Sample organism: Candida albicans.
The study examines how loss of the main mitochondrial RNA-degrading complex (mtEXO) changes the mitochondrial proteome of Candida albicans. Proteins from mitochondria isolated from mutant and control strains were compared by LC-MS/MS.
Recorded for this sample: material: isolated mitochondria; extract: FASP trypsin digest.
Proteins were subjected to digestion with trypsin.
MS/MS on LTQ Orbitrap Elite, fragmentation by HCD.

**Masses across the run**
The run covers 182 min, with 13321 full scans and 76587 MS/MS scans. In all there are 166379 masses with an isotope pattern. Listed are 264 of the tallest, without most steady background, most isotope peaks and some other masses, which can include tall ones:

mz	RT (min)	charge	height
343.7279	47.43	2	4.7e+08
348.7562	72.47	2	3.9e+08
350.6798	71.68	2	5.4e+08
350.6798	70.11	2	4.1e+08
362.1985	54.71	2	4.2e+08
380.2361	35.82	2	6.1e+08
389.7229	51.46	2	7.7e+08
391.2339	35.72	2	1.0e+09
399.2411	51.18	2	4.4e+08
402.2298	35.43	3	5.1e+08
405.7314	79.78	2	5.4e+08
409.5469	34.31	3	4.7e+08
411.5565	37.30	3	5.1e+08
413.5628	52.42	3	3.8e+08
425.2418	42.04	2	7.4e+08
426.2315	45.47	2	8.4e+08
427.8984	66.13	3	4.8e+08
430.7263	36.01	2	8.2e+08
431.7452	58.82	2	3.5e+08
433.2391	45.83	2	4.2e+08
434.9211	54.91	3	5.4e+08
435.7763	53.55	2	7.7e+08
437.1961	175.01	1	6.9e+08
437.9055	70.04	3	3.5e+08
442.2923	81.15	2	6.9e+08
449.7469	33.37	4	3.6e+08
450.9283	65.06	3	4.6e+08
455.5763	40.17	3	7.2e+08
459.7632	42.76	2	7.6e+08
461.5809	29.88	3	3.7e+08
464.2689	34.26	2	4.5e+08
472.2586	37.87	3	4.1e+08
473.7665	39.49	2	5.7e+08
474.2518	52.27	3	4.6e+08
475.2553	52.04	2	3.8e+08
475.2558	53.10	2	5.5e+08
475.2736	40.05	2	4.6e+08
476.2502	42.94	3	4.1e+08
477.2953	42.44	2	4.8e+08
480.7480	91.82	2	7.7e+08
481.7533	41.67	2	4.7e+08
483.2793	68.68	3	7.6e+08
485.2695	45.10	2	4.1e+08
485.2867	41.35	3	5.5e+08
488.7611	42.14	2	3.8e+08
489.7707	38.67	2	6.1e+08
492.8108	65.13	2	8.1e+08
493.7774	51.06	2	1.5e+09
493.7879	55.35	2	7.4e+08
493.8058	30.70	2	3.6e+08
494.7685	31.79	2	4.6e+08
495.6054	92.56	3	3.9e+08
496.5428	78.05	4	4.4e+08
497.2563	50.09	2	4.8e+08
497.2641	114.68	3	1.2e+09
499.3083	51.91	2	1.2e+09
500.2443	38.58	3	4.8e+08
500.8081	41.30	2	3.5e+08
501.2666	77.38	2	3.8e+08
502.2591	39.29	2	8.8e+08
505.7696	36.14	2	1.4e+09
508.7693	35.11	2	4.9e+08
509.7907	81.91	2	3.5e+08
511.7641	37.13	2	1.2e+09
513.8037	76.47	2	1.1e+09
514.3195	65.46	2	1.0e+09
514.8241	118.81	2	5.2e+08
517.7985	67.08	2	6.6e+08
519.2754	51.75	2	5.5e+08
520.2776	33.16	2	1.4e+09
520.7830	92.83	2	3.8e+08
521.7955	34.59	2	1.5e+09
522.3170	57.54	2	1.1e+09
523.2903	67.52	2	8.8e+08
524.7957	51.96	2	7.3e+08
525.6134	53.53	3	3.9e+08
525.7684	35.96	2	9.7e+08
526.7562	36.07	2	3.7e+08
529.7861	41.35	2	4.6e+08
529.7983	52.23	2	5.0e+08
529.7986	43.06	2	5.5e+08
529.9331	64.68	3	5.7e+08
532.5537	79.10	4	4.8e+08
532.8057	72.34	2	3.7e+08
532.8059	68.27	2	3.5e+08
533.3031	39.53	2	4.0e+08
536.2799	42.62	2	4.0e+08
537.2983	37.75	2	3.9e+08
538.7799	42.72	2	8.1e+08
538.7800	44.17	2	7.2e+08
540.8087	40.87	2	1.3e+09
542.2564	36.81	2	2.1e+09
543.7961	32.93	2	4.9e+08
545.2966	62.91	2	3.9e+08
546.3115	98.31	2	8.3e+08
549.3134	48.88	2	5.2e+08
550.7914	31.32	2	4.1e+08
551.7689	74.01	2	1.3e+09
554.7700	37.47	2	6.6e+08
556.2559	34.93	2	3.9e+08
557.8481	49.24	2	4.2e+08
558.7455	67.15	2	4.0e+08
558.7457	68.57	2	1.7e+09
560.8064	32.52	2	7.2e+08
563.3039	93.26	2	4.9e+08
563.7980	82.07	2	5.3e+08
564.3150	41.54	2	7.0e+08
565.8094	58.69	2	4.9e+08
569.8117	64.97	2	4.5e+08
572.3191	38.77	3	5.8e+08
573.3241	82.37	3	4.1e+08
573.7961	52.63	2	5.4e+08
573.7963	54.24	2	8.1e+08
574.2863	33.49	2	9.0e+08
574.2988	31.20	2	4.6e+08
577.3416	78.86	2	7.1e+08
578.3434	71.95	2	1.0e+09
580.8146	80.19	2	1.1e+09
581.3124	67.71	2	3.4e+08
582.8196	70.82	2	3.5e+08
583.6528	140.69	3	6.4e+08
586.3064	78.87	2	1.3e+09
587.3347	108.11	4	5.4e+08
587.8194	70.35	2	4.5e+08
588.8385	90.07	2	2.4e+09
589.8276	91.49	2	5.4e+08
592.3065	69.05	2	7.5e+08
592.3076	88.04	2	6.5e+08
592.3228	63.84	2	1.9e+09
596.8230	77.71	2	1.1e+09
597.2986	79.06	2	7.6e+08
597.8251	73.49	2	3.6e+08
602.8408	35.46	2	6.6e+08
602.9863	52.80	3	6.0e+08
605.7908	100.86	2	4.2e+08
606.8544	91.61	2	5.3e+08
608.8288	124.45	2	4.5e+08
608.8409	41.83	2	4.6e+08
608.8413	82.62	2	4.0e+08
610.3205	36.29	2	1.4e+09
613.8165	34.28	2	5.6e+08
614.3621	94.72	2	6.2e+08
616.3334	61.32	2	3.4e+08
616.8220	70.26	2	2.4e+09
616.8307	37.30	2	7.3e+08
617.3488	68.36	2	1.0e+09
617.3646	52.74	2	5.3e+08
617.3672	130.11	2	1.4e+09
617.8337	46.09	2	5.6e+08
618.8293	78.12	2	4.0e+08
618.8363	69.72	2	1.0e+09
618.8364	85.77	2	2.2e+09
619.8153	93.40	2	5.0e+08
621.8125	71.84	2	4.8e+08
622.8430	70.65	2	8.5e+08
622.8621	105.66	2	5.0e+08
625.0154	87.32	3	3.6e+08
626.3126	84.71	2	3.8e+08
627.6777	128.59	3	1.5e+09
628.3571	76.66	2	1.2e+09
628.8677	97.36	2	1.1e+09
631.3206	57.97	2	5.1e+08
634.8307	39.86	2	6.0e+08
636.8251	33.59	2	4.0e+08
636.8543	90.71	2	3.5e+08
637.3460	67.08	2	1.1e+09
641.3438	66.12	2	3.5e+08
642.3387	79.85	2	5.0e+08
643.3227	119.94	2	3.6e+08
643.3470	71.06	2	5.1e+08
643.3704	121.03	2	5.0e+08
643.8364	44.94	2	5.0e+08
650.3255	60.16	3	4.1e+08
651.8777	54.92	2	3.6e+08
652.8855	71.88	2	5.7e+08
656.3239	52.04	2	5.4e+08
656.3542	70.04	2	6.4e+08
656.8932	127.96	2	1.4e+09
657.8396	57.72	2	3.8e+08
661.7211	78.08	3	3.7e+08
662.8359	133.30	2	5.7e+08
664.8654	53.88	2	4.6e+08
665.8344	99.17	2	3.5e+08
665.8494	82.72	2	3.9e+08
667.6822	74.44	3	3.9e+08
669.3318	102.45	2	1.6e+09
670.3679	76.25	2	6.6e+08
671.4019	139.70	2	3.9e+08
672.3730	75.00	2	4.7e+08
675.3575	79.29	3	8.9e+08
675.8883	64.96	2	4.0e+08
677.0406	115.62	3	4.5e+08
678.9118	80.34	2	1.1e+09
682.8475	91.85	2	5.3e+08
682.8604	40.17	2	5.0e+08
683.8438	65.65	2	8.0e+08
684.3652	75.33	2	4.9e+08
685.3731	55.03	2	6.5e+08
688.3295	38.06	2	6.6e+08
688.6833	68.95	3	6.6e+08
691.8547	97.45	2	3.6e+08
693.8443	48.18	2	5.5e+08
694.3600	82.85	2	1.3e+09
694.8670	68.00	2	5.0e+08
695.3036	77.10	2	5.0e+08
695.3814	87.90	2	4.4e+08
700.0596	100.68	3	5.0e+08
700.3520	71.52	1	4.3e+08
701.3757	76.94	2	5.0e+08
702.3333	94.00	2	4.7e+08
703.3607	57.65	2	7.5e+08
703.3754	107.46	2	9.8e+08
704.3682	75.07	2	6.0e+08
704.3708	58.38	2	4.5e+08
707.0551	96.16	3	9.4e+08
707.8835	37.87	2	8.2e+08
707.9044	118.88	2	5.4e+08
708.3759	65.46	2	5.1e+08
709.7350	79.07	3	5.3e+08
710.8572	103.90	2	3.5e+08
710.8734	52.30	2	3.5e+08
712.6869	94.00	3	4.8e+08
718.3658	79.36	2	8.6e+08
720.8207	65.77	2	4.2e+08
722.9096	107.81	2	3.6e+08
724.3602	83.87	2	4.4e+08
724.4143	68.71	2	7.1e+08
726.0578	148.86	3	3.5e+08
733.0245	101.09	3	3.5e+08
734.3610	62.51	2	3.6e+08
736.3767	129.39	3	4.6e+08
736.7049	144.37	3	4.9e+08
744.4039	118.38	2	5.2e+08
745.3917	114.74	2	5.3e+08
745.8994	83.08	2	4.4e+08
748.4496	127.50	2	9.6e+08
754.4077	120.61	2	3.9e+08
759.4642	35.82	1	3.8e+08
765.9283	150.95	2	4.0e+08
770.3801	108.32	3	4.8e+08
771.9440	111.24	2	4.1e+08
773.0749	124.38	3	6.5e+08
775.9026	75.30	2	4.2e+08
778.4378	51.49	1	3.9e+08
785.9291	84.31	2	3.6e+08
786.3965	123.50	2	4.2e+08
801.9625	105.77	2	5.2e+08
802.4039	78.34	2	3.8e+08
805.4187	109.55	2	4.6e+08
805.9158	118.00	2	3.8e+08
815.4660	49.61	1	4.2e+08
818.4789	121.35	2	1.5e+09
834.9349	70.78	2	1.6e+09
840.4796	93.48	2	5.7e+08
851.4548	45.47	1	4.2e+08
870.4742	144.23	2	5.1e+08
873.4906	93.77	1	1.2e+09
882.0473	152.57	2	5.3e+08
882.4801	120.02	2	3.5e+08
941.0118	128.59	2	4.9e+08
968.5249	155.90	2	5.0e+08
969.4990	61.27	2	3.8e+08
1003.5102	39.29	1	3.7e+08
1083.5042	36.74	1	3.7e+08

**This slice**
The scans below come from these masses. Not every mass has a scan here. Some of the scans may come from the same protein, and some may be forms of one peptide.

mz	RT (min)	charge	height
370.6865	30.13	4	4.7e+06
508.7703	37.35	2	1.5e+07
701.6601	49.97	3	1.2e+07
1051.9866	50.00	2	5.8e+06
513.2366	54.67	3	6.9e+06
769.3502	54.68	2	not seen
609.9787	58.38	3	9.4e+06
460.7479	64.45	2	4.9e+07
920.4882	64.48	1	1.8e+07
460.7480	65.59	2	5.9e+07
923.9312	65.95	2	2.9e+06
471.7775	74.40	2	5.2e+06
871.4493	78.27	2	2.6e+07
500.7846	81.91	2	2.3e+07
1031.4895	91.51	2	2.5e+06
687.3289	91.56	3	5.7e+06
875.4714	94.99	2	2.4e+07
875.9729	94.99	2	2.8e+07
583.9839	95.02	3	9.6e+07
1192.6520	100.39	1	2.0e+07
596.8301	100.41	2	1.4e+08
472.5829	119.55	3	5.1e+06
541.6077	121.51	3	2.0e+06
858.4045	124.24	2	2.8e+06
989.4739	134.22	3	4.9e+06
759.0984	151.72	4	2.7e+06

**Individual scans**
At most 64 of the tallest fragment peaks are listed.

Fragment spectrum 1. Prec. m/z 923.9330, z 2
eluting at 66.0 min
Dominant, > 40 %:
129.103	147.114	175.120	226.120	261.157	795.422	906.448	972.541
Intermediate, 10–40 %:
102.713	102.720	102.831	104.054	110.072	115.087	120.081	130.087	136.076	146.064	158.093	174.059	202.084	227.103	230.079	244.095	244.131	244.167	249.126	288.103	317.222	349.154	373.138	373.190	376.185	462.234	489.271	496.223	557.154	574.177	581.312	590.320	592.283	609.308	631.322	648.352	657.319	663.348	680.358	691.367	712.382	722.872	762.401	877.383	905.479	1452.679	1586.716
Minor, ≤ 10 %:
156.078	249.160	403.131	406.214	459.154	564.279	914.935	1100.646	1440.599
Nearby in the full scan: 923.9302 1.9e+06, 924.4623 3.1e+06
Ions assigned: 104.054 [Imm-M] | 129.103 [y1-H2O+] | 130.087 [y1-NH3+] | 146.064 [a1+] | 147.114 [y1+] | 174.059 [b1+] | 244.131 [y2-NH3+] | 261.157 [y2+] | 288.103 [b2+] | 376.185 [y3+] | 403.131 [b3+] | 459.154 [NDND internal] | 489.271 [y4+] | 590.320 [y5+] | 691.367 [y6+] | 722.872 [y13++] | 762.401 [y7+] | 914.935 [parent-H2O++] | 972.541 [y9+] | 1100.646 [y10+] | 1586.716 [b14+]
Peptide call: [Acetyl]-MNDNDDKPIATTIDNK
Assignment confidence: near certain, 99%
Not ruled out: none found
From: tRNA-splicing endonuclease subunit Sen34 (CAALFM_C205670CA, Q59T38)

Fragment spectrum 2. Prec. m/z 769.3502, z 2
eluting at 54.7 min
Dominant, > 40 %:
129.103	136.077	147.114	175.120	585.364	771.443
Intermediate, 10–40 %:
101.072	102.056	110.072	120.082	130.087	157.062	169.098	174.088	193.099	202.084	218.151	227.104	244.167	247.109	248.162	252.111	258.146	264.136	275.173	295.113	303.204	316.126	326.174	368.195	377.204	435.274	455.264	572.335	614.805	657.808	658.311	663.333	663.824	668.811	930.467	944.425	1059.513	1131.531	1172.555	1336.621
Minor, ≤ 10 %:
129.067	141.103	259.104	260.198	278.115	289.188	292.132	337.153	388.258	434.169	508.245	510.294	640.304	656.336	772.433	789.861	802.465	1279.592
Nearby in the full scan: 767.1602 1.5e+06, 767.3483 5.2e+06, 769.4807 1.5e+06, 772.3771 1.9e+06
Ions assigned: 102.056 [Imm-E] | 110.072 [Imm-H] | 120.082 [Imm-F] | 136.077 [Imm-Y] | 174.088 [a2+] | 175.120 [y1+] | 202.084 [b2+] | 259.104 [b3+] | 278.115 [GGY internal] | 316.126 [b4+] | 377.204 [y6-NH3++] | 435.274 [y3+] | 572.335 [y4+] | 640.304 [y10++] | 668.811 [y11++] | 930.467 [y7+] | 1059.513 [y8+] | 1279.592 [y10+] | 1336.621 [y11+]
Peptide call: NSGGYEC[Carbamidomethyl]PTHFIR
Assignment confidence: near certain, 99%
Not ruled out: none found
From: peptide-methionine (S)-S-oxide reductase (MXR1, Q5AD39)

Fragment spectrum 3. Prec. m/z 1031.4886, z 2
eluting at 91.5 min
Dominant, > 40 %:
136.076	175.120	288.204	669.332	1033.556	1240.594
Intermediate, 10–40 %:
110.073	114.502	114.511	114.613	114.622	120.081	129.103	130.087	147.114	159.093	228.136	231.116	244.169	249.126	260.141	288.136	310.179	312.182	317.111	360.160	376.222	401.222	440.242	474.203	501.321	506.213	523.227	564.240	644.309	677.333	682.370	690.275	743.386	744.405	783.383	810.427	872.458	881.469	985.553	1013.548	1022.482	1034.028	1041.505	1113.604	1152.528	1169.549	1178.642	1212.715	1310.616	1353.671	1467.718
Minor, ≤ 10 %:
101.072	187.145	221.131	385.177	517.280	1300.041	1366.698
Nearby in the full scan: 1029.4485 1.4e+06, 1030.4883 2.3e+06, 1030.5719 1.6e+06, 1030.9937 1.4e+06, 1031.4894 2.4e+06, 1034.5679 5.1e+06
Ions assigned: 101.072 [Imm-Q] | 110.073 [Imm-H] | 136.076 [Imm-Y] | 175.120 [y1+] | 312.182 [y2+] | 317.111 [b4+] | 440.242 [y3+] | 677.333 [y11++] | 682.370 [y5+] | 690.275 [b7-NH3+] | 810.427 [y6+] | 881.469 [y7+] | 1041.505 [y8+] | 1152.528 [y9-NH3+] | 1169.549 [y9+] | 1240.594 [y10+] | 1353.671 [y11+] | 1467.718 [y12+]
Peptide call: GSGDYLNLAQC[Carbamidomethyl]AQEIQHR with an M+2 precursor
Assignment confidence: near certain, 98%
Not ruled out: none found
From: Mannosyl-oligosaccharide glucosidase (CAALFM_C303410CA, Q5AED0)

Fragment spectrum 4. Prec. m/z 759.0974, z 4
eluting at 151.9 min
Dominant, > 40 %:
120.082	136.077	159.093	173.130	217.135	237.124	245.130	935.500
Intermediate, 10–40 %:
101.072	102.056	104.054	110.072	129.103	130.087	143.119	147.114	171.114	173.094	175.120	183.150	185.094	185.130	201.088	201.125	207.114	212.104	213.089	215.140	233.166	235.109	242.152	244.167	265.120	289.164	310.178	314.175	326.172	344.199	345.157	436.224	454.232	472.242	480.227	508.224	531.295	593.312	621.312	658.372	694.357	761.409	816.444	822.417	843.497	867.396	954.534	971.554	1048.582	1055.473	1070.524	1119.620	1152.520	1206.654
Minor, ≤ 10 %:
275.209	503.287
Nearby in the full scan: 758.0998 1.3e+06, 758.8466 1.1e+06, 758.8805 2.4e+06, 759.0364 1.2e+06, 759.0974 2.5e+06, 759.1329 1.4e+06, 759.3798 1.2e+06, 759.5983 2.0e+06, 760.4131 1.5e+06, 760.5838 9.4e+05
Ions assigned: no assignments
Peptide call: unassigned

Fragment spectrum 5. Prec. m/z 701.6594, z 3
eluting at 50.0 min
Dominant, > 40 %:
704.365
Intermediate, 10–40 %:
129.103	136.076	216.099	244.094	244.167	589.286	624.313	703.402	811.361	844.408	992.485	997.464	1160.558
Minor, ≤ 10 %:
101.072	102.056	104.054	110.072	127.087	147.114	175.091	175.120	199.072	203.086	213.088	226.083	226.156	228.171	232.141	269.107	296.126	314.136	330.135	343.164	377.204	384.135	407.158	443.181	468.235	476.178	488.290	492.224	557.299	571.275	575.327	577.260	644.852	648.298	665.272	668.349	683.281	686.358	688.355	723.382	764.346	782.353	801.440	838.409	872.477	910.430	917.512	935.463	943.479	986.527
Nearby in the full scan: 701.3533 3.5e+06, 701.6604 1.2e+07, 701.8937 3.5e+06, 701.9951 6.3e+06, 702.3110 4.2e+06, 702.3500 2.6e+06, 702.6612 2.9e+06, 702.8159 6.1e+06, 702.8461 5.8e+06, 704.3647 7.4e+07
Ions assigned: 101.072 [Imm-Q] | 104.054 [Imm-M] | 110.072 [Imm-H] | 136.076 [Imm-Y] | 175.120 [y1+] | 269.107 [b2+] | 384.135 [b3+] | 468.235 [y8++] | 492.224 [b9++] | 624.313 [y5+] | 665.272 [b6-H2O+] | 683.281 [b6+] | 723.382 [y6+] | 764.346 [b7-H2O+] | 782.353 [b7+] | 838.409 [y7+] | 935.463 [y8+] | 992.485 [y9+]
Peptide call: MHDPTTVNSQGPDVGTQYR
Assignment confidence: near certain, 99%
Not ruled out: none found
From: peptide-methionine (S)-S-oxide reductase (MXR1, Q5AD39)

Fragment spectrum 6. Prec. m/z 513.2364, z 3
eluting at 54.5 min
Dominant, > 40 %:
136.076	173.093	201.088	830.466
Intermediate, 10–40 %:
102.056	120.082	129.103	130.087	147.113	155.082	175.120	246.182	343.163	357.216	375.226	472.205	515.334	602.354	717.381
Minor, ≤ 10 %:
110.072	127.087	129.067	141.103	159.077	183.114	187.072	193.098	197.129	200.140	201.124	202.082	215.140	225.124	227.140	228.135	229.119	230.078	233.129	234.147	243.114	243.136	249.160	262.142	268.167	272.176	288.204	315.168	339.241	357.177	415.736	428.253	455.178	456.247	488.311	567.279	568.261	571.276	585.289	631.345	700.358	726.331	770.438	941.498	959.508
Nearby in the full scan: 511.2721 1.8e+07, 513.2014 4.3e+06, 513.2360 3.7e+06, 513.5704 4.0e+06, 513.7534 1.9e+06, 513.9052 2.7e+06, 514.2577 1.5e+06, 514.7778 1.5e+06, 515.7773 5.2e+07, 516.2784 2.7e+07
Ions assigned: 102.056 [Imm-E] | 110.072 [Imm-H] | 120.082 [Imm-F] | 136.076 [Imm-Y] | 175.120 [y1+] | 202.082 [b2+] | 288.204 [y2+] | 770.438 [y6+]
Peptide call: NSGGYEC[Carbamidomethyl]PTHFIR
Assignment confidence: very likely, 90%
Not ruled out: none found
From: peptide-methionine (S)-S-oxide reductase (MXR1, Q5AD39)

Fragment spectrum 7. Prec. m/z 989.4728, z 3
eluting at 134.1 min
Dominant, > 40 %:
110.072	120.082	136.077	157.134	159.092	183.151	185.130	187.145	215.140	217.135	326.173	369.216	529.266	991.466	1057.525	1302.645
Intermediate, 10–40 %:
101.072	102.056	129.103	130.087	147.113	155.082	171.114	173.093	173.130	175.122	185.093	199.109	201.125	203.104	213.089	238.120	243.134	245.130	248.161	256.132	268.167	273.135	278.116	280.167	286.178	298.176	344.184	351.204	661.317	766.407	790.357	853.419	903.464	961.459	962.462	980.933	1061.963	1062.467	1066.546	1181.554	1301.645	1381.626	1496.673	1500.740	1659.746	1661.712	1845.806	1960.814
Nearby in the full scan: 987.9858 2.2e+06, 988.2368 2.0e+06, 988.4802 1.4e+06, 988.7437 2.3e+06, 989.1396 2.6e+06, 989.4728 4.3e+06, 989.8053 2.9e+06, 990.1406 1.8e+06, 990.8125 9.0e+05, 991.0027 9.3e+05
Ions assigned: 101.072 [Imm-Q] | 102.056 [Imm-E] | 110.072 [Imm-H] | 129.103 [y1-H2O+] | 130.087 [y1-NH3+] | 136.077 [Imm-Y] | 147.113 [y1+] | 157.134 [a2+] | 159.092 [Imm-W] | 185.130 [b2+] | 248.161 [y2+] | 268.167 [b3-H2O+] | 286.178 [b3+] | 326.173 [TIE-H2O internal] | 344.184 [TIE internal] | 369.216 [b4-H2O+] | 766.407 [y6+] | 903.464 [y7+] | 1061.963 [y16++] | 1062.467 [y16++ isotope] | 1066.546 [y8+] | 1181.554 [y9+] | 1381.626 [y11+] | 1496.673 [y12+] | 1659.746 [y13+] | 1845.806 [y14+]
Peptide call: IATTIETIYNWYDAEDYHQNYLTK with an M+1 precursor
Assignment confidence: very likely, 85%
Not ruled out: IATTIETIYN[Deamidated]WYDAEDYHQNYLTK (long shot, 5%)
A deamidated peptide is hard to tell from a heavier isotope of the unmodified one.
From: peptide-methionine (S)-S-oxide reductase (MXR1, Q5AD39)

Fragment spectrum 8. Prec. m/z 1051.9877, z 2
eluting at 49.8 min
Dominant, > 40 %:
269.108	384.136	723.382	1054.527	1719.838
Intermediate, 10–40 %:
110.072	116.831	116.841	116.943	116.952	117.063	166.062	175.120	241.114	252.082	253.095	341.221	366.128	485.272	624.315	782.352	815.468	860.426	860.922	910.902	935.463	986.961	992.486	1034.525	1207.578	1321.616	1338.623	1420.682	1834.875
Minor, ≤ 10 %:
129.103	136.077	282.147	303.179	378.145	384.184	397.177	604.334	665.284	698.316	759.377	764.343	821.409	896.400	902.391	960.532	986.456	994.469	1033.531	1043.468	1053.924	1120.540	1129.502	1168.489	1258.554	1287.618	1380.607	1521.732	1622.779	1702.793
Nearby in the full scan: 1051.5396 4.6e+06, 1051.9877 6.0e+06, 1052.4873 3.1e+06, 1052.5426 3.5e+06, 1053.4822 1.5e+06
Same neutral mass as scan 5, at another charge and at about the same time. Recurring here: scan 5's b2+, b3+, b7+, y1+, y5+, y6+, y8+ and y9+.
Ions assigned: 110.072 [Imm-H] | 136.077 [Imm-Y] | 175.120 [y1+] | 241.114 [a2+] | 253.095 [HD internal] | 269.108 [b2+] | 366.128 [b3-H2O+] | 384.136 [b3+] | 624.315 [y5+] | 665.284 [b6-H2O+] | 723.382 [y6+] | 764.343 [b7-H2O+] | 782.352 [b7+] | 860.426 [y16++] | 860.922 [y16++ isotope] | 896.400 [b8+] | 935.463 [y8+] | 986.456 [y18++] | 986.961 [y18++ isotope] | 992.486 [y9+] | 1043.468 [parent-NH3++] | 1120.540 [y10+] | 1207.578 [y11+] | 1321.616 [y12+] | 1380.607 [b13+] | 1420.682 [y13+] | 1521.732 [y14+] | 1622.779 [y15+] | 1702.793 [y16-NH3+] | 1719.838 [y16+] | 1834.875 [y17+]
Peptide call: MHDPTTVNSQGPDVGTQYR
Assignment confidence: near certain, 99%
Not ruled out: none found
From: peptide-methionine (S)-S-oxide reductase (MXR1, Q5AD39)

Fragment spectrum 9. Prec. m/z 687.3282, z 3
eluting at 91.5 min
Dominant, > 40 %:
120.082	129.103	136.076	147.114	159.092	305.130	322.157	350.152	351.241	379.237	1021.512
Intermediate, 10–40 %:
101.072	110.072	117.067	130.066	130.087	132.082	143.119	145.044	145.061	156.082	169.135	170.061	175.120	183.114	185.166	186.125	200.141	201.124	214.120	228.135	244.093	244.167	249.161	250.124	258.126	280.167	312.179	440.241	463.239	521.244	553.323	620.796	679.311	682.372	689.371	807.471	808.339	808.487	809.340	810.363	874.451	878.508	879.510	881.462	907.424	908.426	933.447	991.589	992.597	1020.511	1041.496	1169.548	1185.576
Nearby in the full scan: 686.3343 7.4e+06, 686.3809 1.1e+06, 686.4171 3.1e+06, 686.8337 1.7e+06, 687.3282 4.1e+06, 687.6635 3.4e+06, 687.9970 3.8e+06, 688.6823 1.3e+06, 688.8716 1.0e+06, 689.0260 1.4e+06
Ions assigned: 101.072 [Imm-Q] | 110.072 [Imm-H] | 117.067 [a2+] | 136.076 [Imm-Y] | 145.061 [b2+] | 175.120 [y1+] | 312.179 [y2+] | 440.241 [y3+] | 521.244 [y8++] | 553.323 [y4+] | 620.796 [y10++] | 682.372 [y5+] | 881.462 [y7+] | 1041.496 [y8+] | 1169.548 [y9+]
Peptide call: GSGDYLNLAQC[Carbamidomethyl]AQEIQHR
Assignment confidence: near certain, 99%
Not ruled out: none found
From: Mannosyl-oligosaccharide glucosidase (CAALFM_C303410CA, Q5AED0)

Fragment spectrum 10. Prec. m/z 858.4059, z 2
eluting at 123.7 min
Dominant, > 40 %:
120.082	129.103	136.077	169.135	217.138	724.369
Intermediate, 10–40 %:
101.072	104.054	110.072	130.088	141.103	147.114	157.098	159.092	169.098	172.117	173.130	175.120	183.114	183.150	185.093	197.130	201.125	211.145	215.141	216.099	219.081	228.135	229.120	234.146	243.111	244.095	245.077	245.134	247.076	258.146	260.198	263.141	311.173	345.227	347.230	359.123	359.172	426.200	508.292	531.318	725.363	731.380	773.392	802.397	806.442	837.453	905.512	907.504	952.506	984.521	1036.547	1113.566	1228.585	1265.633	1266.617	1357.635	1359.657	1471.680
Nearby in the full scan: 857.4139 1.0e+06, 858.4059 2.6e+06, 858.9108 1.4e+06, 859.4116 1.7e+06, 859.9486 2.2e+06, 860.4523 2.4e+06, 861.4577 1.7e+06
Ions assigned: 104.054 [Imm-M] | 120.082 [Imm-F] | 136.077 [Imm-Y] | 175.120 [y1+] | 217.138 [a2+] | 245.134 [b2+] | 345.227 [y3+] | 359.123 [NED internal] | 508.292 [y4+] | 724.369 [y6+] | 837.453 [y7+] | 984.521 [y8+] | 1113.566 [y9+] | 1228.585 [y10+] | 1357.635 [y11+] | 1471.680 [y12+]
Peptide call: MLNEDEFLSEYGIR
Assignment confidence: near certain, 99%
Not ruled out: none found
From: Mannosyl-oligosaccharide glucosidase (CAALFM_C303410CA, Q5AED0)

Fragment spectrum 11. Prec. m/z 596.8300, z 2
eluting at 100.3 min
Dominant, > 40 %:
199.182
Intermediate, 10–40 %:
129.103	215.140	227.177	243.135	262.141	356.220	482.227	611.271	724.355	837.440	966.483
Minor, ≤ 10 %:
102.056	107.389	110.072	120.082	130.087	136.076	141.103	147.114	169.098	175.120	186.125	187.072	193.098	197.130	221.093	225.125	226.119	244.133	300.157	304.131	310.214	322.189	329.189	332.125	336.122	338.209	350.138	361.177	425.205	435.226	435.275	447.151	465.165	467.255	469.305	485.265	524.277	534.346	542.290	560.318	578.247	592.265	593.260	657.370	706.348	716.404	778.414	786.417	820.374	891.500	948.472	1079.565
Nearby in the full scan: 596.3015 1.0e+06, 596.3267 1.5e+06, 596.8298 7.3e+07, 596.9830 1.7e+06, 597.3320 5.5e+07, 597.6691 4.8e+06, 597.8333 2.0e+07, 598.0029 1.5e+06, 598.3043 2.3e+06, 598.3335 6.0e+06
Ions assigned: 102.056 [Imm-E] | 129.103 [y1-H2O+] | 130.087 [y1-NH3+] | 136.076 [Imm-Y] | 147.114 [y1+] | 187.072 [EG internal] | 193.098 [GY-CO internal] | 199.182 [a2+] | 215.140 [IE-CO internal] | 221.093 [GY internal] | 225.125 [IE-H2O internal] | 227.177 [b2+] | 243.135 [IE internal] | 244.133 [y2-H2O+] | 262.141 [y2+] | 300.157 [LEG internal] | 332.125 [EGY-H2O internal] | 336.122 [GYD internal] | 338.209 [b3-H2O+] | 350.138 [EGY internal] | 356.220 [b3+] | 425.205 [y3+] | 465.165 [EGYD internal] | 469.305 [b4+] | 482.227 [y4+] | 485.265 [ELLE internal] | 593.260 [y5-H2O+] | 611.271 [y5+] | 706.348 [y6-H2O+] | 724.355 [y6+] | 837.440 [y7+] | 948.472 [y8-H2O+] | 966.483 [y8+] | 1079.565 [y9+]
Peptide call: IIELLEGYDK
Assignment confidence: near certain, 99%
Not ruled out: none found
From: Acyl carrier protein (ACP1, A0A1D8PDT0)

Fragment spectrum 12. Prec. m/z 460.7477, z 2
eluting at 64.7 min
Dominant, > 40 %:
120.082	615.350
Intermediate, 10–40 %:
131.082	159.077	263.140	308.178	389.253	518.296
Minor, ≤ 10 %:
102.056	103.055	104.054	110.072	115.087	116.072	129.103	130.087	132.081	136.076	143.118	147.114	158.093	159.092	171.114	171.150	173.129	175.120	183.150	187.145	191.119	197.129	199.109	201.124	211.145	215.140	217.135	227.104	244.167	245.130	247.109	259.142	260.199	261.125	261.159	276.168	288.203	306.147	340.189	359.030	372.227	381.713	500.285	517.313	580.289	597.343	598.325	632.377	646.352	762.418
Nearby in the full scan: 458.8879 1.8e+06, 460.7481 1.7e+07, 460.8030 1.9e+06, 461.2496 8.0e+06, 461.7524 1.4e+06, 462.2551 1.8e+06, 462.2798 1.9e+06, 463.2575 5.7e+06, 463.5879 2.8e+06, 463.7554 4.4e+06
Ions assigned: 102.056 [Imm-E] | 120.082 [Imm-F] | 131.082 [a2+] | 158.093 [y1-NH3+] | 159.077 [b2+] | 175.120 [y1+] | 187.145 [LT-CO internal] | 197.129 [LT-H2O internal] | 199.109 [PE-CO internal] | 215.140 [LT internal] | 217.135 [FP-CO internal] | 227.104 [PE internal] | 245.130 [FP internal] | 259.142 [y2-NH3+] | 276.168 [y2+] | 306.147 [b3+] | 308.178 [y5++] | 340.189 [PEL internal] | 372.227 [y3-NH3+] | 381.713 [y6++] | 389.253 [y3+] | 500.285 [y4-H2O+] | 518.296 [y4+] | 597.343 [y5-H2O+] | 598.325 [y5-NH3+] | 615.350 [y5+] | 762.418 [y6+]
Peptide call: SAFPELTR
Assignment confidence: near certain, 99%
Not ruled out: none found
From: Acyl carrier protein (ACP1, A0A1D8PDT0)

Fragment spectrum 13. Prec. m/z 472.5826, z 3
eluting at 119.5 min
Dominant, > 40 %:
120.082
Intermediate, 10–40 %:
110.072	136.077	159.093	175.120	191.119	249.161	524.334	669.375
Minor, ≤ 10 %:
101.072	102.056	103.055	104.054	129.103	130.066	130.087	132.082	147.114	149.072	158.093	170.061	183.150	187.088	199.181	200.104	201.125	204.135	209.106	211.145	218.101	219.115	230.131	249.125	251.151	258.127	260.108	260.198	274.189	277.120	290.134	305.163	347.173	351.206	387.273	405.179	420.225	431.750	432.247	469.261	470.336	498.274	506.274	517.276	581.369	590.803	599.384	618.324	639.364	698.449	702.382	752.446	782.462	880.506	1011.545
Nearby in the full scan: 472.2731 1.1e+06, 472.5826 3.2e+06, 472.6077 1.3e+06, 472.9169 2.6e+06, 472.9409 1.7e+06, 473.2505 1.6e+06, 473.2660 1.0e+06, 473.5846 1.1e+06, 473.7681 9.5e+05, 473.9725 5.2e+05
Ions assigned: 101.072 [Imm-Q] | 104.054 [Imm-M] | 110.072 [Imm-H] | 120.082 [Imm-F] | 158.093 [y1-NH3+] | 159.093 [Imm-W] | 175.120 [y1+] | 191.119 [a2+] | 219.115 [b2+] | 230.131 [AW-CO internal] | 251.151 [HL internal] | 258.127 [AW internal] | 260.108 [MQ internal] | 274.189 [y2+] | 387.273 [y3+] | 431.750 [y7-H2O++] | 432.247 [y7-NH3++] | 506.274 [y8++] | 524.334 [y4+] | 590.803 [y9-NH3++] | 639.364 [y5+] | 752.446 [y6+] | 880.506 [y7+] | 1011.545 [y8+]
Peptide call: FAWMQLDHLVR
Assignment confidence: near certain, 99%
Not ruled out: none found
From: Mannosyl-oligosaccharide glucosidase (CAALFM_C303410CA, Q5AED0)
Probably co-isolated: AQFEQLVEPLIK, charge 3, m/z 472.27; its peaks: 147.114 [y1+] | 200.104 [b2+] | 260.198 [y2+] | 347.173 [b3+] | 470.336 [y4+] | 599.384 [y5+] | 698.449 [y6+]

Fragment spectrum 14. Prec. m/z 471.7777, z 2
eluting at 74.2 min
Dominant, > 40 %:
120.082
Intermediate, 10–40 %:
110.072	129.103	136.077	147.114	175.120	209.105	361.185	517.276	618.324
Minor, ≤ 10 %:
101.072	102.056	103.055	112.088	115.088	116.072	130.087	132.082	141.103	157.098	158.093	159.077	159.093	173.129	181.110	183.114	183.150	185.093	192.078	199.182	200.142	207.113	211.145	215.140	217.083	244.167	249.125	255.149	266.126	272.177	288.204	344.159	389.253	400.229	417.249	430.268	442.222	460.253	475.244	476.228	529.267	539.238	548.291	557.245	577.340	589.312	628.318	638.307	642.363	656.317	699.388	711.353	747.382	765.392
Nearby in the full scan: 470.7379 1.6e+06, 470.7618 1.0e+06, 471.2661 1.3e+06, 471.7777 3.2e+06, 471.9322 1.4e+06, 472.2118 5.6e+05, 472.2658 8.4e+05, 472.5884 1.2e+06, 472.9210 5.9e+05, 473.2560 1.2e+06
Ions assigned: 101.072 [Imm-Q] | 129.103 [y1-H2O+] | 130.087 [y1-NH3+] | 147.114 [y1+] | 244.167 [y2+] | 344.159 [b3+] | 642.363 [b6+] | 699.388 [b7+]
Peptide call: TNQGKLGPK
Assignment confidence: toss-up, 50%
Not ruled out: other (toss-up, 50%)
From: Ubiquitin-like modifier-activating enzyme ATG7 (APG7, Q59PZ3), if the peptide is right

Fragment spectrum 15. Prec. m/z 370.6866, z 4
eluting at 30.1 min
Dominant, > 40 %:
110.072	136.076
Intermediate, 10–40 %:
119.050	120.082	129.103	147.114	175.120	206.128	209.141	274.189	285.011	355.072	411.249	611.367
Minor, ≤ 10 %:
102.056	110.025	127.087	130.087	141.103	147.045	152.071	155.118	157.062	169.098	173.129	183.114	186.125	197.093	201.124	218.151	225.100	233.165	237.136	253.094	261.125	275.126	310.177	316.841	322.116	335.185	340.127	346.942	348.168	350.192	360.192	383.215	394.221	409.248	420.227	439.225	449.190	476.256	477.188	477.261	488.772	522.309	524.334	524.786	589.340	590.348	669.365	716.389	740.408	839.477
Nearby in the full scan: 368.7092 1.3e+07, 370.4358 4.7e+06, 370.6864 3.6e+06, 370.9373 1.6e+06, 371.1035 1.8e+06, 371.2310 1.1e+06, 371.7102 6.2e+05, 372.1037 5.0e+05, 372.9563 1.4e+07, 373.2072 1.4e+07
Ions assigned: 102.056 [Imm-E] | 110.072 [Imm-H] | 136.076 [Imm-Y] | 173.129 [SL-CO internal] | 175.120 [y1+] | 183.114 [SL-H2O internal] | 201.124 [SL internal] | 206.128 [y3++] | 209.141 [HV-CO internal] | 225.100 [DH-CO internal] | 237.136 [HV internal] | 253.094 [DH internal] | 274.189 [y2+] | 275.126 [HH internal] | 322.116 [SDH-H2O internal] | 340.127 [SDH internal] | 394.221 [y3-NH3+] | 411.249 [y3+] | 439.225 [y11+++] | 477.188 [SDHH internal] | 488.772 [y8++] | 524.334 [y4+] | 611.367 [y5+] | 740.408 [y6+] | 839.477 [y7+]
Peptide call: YSDHHVESLHVR with an M+1 precursor
Assignment confidence: near certain, 99%
Not ruled out: none found
From: Mannosyl-oligosaccharide glucosidase (CAALFM_C303410CA, Q5AED0)

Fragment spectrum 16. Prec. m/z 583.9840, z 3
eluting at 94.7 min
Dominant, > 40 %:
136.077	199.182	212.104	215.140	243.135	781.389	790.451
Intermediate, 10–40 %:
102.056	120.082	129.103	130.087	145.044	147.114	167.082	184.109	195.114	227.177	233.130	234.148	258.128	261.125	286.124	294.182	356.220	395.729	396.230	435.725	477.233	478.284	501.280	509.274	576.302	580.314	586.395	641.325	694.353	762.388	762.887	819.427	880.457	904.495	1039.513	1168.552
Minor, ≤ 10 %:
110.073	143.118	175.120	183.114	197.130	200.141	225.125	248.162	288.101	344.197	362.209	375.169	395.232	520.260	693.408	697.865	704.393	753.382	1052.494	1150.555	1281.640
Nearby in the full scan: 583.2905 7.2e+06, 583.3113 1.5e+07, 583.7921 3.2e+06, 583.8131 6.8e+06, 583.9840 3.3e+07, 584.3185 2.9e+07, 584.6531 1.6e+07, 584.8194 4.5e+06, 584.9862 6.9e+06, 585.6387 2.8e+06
Relative to scan 11, this peptide measures about 557.28 Da heavier. Shared peaks include scan 11's b2+, b3+ and y1+. Moved by the same mass: that scan's y2+ to 819.427 (y7+ here), y4+ to 1039.513 (y9+ here), y5+ to 1168.552 (y10+ here), y6+ to 1281.640 (y11+ here).
Ions assigned: 102.056 [Imm-E] | 129.103 [y1-H2O+] | 130.087 [y1-NH3+] | 136.077 [Imm-Y] | 147.114 [y1+] | 199.182 [a2+] | 227.177 [b2+] | 234.148 [y2+] | 344.197 [y3-H2O+] | 356.220 [b3+] | 362.209 [y3+] | 477.233 [y4+] | 520.260 [y9++] | 576.302 [y5+] | 641.325 [y11++] | 697.865 [y12++] | 704.393 [y6+] | 753.382 [y13-H2O++] | 762.388 [y13++] | 762.887 [y13++ isotope] | 819.427 [y7+] | 1039.513 [y9+] | 1150.555 [y10-H2O+] | 1168.552 [y10+] | 1281.640 [y11+]
Peptide call: IIELLEGYDKVDQSK
Assignment confidence: near certain, 99%
Not ruled out: none found
From: Acyl carrier protein (ACP1, A0A1D8PDT0)
Probably co-isolated: YPNPLANFTK, charge 2, m/z 582.81; its peaks: 248.162 [y2+] | 261.125 [b2+] | 375.169 [b3+] | 395.232 [y3+] | 509.274 [y4+] | 580.314 [y5+] | 790.451 [y7+] | 904.495 [y8+]

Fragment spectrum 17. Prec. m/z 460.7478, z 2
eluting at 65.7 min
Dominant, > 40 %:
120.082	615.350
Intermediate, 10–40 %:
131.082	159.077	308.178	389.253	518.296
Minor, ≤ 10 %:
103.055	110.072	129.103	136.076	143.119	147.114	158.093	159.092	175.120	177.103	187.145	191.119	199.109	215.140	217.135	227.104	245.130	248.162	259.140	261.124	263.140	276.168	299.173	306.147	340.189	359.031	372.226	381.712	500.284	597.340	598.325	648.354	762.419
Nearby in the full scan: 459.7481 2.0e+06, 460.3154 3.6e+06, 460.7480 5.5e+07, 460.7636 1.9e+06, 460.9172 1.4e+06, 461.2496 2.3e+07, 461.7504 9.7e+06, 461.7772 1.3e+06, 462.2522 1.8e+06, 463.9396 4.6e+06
The same precursor as scan 12. The peaks in common include that scan's y1+, y2+, y3+, y4+, y5+, y5++, y6+ and y6++.
Ions assigned: 120.082 [Imm-F] | 131.082 [a2+] | 158.093 [y1-NH3+] | 159.077 [b2+] | 175.120 [y1+] | 187.145 [LT-CO internal] | 199.109 [PE-CO internal] | 215.140 [LT internal] | 217.135 [FP-CO internal] | 227.104 [PE internal] | 245.130 [FP internal] | 259.140 [y2-NH3+] | 276.168 [y2+] | 299.173 [y5-H2O++] | 306.147 [b3+] | 308.178 [y5++] | 340.189 [PEL internal] | 372.226 [y3-NH3+] | 381.712 [y6++] | 389.253 [y3+] | 500.284 [y4-H2O+] | 518.296 [y4+] | 597.340 [y5-H2O+] | 598.325 [y5-NH3+] | 615.350 [y5+] | 762.419 [y6+]
Peptide call: SAFPELTR
Assignment confidence: near certain, 99%
Not ruled out: none found
From: Acyl carrier protein (ACP1, A0A1D8PDT0)

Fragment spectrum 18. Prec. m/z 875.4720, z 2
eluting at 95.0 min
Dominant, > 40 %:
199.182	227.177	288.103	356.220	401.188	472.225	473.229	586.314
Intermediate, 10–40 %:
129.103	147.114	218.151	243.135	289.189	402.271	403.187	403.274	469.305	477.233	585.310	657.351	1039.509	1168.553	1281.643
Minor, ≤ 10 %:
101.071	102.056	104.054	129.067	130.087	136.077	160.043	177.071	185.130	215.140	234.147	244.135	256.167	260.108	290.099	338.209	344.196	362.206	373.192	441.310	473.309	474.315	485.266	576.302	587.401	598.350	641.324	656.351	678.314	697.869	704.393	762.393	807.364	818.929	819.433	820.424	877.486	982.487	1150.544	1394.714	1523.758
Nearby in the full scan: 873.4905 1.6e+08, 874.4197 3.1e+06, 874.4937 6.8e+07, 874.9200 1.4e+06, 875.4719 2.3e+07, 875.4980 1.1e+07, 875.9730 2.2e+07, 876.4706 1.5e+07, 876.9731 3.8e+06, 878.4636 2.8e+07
The same neutral mass as scan 16, at another charge and at about the same time. Shared peaks include scan 16's y6+, y7+, y9+, y10+, y11+, y11++, y12++ and y13++.
Ions assigned: 101.071 [Imm-Q] | 102.056 [Imm-E] | 129.103 [y1-H2O+] | 130.087 [y1-NH3+] | 136.077 [Imm-Y] | 147.114 [y1+] | 199.182 [a2+] | 227.177 [b2+] | 234.147 [y2+] | 338.209 [b3-H2O+] | 344.196 [y3-H2O+] | 356.220 [b3+] | 362.206 [y3+] | 441.310 [a4+] | 469.305 [b4+] | 477.233 [y4+] | 485.266 [ELLE internal] | 576.302 [y5+] | 641.324 [y11++] | 697.869 [y12++] | 704.393 [y6+] | 762.393 [y13++] | 818.929 [y14++] | 819.433 [y7+] | 982.487 [y8+] | 1039.509 [y9+] | 1150.544 [y10-H2O+] | 1168.553 [y10+] | 1281.643 [y11+] | 1394.714 [y12+] | 1523.758 [y13+]
Peptide call: IIELLEGYDKVDQSK
Assignment confidence: near certain, 99%
Not ruled out: none found
From: Acyl carrier protein (ACP1, A0A1D8PDT0)

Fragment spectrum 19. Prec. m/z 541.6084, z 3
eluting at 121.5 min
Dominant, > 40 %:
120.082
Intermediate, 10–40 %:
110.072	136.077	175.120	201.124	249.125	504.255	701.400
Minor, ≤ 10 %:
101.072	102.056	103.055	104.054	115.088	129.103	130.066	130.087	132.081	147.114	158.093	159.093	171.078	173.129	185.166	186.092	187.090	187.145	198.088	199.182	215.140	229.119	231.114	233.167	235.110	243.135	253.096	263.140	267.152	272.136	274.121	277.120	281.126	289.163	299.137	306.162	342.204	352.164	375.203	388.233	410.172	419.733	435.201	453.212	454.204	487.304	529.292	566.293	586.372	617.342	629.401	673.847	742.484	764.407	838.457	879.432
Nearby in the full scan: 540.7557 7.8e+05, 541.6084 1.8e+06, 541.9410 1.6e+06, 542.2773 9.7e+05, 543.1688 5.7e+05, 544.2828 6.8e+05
Ions assigned: 102.056 [Imm-E] | 110.072 [Imm-H] | 120.082 [Imm-F] | 158.093 [y1-NH3+] | 175.120 [y1+] | 249.125 [a2+] | 253.096 [HD internal] | 272.136 [y3-NH3+] | 277.120 [b2+] | 289.163 [y3+] | 352.164 [DVH internal] | 388.233 [y4+] | 410.172 [FFD internal] | 419.733 [y8++] | 487.304 [y5+] | 586.372 [y6+] | 673.847 [y12++] | 701.400 [y7+] | 838.457 [y8+]
Peptide call: FEFFDVHDVVVGGR
Assignment confidence: near certain, 99%
Not ruled out: none found
From: tRNA-splicing endonuclease subunit Sen34 (CAALFM_C205670CA, Q59T38)

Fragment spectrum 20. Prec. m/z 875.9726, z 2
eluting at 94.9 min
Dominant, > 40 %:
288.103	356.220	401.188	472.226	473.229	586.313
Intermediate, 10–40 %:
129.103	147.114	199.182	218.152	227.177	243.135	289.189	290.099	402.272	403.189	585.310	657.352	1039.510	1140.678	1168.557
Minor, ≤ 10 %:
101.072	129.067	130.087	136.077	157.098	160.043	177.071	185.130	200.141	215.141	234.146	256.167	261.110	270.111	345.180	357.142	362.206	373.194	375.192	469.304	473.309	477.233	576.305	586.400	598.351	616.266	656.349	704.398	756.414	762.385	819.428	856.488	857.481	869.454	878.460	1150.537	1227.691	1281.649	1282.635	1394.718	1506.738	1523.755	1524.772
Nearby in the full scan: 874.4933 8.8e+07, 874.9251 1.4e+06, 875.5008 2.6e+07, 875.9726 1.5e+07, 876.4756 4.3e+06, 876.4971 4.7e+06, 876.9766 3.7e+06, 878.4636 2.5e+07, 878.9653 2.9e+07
Ions assigned: 101.072 [Imm-Q] | 129.103 [y1-H2O+] | 130.087 [y1-NH3+] | 136.077 [Imm-Y] | 147.114 [y1+] | 199.182 [a2+] | 227.177 [b2+] | 234.146 [y2+] | 345.180 [y3-NH3+] | 356.220 [b3+] | 362.206 [y3+] | 469.304 [b4+] | 477.233 [y4+] | 576.305 [y5+] | 704.398 [y6+] | 762.385 [y13++] | 819.428 [y7+] | 1039.510 [y9+] | 1150.537 [y10-H2O+] | 1168.557 [y10+] | 1281.649 [y11+] | 1394.718 [y12+] | 1506.738 [y13-NH3+] | 1523.755 [y13+]
Peptide call: IIELLEGYDKVDQSK with an M+1 precursor
Assignment confidence: near certain, 99%
Not ruled out: none found
From: Acyl carrier protein (ACP1, A0A1D8PDT0)

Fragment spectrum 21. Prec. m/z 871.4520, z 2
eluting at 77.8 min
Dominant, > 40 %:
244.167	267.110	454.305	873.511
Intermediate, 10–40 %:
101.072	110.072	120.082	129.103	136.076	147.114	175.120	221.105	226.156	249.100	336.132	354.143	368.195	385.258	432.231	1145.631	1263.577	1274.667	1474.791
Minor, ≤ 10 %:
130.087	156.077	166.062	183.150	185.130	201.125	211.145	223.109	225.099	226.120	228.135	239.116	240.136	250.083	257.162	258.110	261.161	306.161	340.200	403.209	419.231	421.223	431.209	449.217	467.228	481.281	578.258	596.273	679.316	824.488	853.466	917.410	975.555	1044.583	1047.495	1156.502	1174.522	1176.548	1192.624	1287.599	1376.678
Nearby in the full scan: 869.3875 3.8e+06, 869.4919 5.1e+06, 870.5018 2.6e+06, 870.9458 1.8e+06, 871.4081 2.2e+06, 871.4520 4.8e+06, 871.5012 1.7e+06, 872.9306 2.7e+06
Ions assigned: no assignments
Peptide call: no reliable match
Several fragments fit a peptide of similar m/z: EHSIETGYAEGIPLPK, charge 2, m/z 870.95; its peaks: 147.114 [y1+] | 244.167 [y2+] | 267.110 [b2+] | 354.143 [b3+] | 454.305 [y4+] | 467.228 [b4+] | 824.488 [y8+] | 1274.667 [y12+]

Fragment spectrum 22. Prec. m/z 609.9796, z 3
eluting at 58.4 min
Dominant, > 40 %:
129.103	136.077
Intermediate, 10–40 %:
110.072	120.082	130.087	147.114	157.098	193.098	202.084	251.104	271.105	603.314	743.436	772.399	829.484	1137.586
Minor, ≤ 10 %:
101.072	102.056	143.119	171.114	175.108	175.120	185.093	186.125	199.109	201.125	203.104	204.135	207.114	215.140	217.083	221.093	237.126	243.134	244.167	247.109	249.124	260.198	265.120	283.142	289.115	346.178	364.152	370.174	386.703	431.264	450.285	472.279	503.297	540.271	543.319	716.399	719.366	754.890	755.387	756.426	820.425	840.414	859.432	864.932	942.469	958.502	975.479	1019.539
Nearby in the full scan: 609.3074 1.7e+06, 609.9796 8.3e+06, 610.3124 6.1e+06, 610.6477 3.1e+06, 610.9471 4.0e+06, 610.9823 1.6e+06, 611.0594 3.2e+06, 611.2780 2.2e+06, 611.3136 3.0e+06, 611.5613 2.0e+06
Ions assigned: 102.056 [Imm-E] | 129.103 [a2+] | 130.087 [y1-NH3+] | 136.077 [Imm-Y] | 147.114 [y1+] | 157.098 [b2+] | 346.178 [b7++] | 540.271 [y4+] | 719.366 [y13++] | 754.890 [y14++] | 755.387 [y14++ isotope] | 840.414 [y7+] | 864.932 [y16++] | 1137.586 [y10+]
Peptide call: VGYAN[Deamidated]GKPSISNVTYEK
Assignment confidence: very likely, 95%
Not ruled out: none found
From: peptide-methionine (S)-S-oxide reductase (MXR1, Q5AD39)

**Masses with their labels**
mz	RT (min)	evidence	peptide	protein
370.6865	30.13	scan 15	YSDHHVESLHVR with an M+1 precursor	Mannosyl-oligosaccharide glucosidase (Q5AED0)
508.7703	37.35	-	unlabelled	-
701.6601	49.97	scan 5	MHDPTTVNSQGPDVGTQYR	MXR1
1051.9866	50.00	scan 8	MHDPTTVNSQGPDVGTQYR	MXR1
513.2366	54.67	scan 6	NSGGYEC[Carbamidomethyl]PTHFIR	MXR1
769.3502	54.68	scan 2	NSGGYEC[Carbamidomethyl]PTHFIR	MXR1
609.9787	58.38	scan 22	VGYAN[Deamidated]GKPSISNVTYEK	MXR1
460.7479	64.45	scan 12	SAFPELTR	ACP1
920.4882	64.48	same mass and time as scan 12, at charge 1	SAFPELTR	ACP1
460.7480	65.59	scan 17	SAFPELTR	ACP1
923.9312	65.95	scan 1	[Acetyl]-MNDNDDKPIATTIDNK	tRNA-splicing endonuclease subunit Sen34 (Q59T38)
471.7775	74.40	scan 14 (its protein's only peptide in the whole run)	TNQGKLGPK (only a guess)	APG7, if the peptide is right (rests on one peptide)
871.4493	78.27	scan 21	unlabelled	-
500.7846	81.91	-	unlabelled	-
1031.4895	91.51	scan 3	GSGDYLNLAQC[Carbamidomethyl]AQEIQHR with an M+2 precursor	Mannosyl-oligosaccharide glucosidase (Q5AED0)
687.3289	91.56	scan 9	GSGDYLNLAQC[Carbamidomethyl]AQEIQHR	Mannosyl-oligosaccharide glucosidase (Q5AED0)
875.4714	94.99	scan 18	IIELLEGYDKVDQSK	ACP1
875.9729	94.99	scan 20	IIELLEGYDKVDQSK with an M+1 precursor	ACP1
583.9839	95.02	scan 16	IIELLEGYDKVDQSK	ACP1
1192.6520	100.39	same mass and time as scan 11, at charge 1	IIELLEGYDK	ACP1
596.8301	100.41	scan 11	IIELLEGYDK	ACP1
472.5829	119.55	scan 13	FAWMQLDHLVR	Mannosyl-oligosaccharide glucosidase (Q5AED0)
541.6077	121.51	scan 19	FEFFDVHDVVVGGR	tRNA-splicing endonuclease subunit Sen34 (Q59T38)
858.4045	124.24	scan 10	MLNEDEFLSEYGIR	Mannosyl-oligosaccharide glucosidase (Q5AED0)
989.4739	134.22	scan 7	IATTIETIYNWYDAEDYHQNYLTK with an M+1 precursor	MXR1
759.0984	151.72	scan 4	unlabelled	-

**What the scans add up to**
- Scans 1 and 19: 2 peptides of tRNA-splicing endonuclease subunit Sen34 (CAALFM_C205670CA, Q59T38). These scans cover residues 1-16 and 203-216 of its 266 residues.
- Scans 2, 5, 6, 7, 8 and 22: 4 peptides of peptide-methionine (S)-S-oxide reductase (MXR1, Q5AD39). These scans cover residues 46-62, 95-113 and 144-180 of its 185 residues.
- Scans 3, 9, 10, 13 and 15: 4 peptides of Mannosyl-oligosaccharide glucosidase (CAALFM_C303410CA, Q5AED0). These scans cover residues 456-466, 642-653, 726-739 and 813-830 of its 1047 residues.
- Scans 11, 12, 16, 17, 18 and 20: 3 peptides of Acyl carrier protein (ACP1, A0A1D8PDT0). These scans cover residues 56-63 and 70-84 of its 144 residues.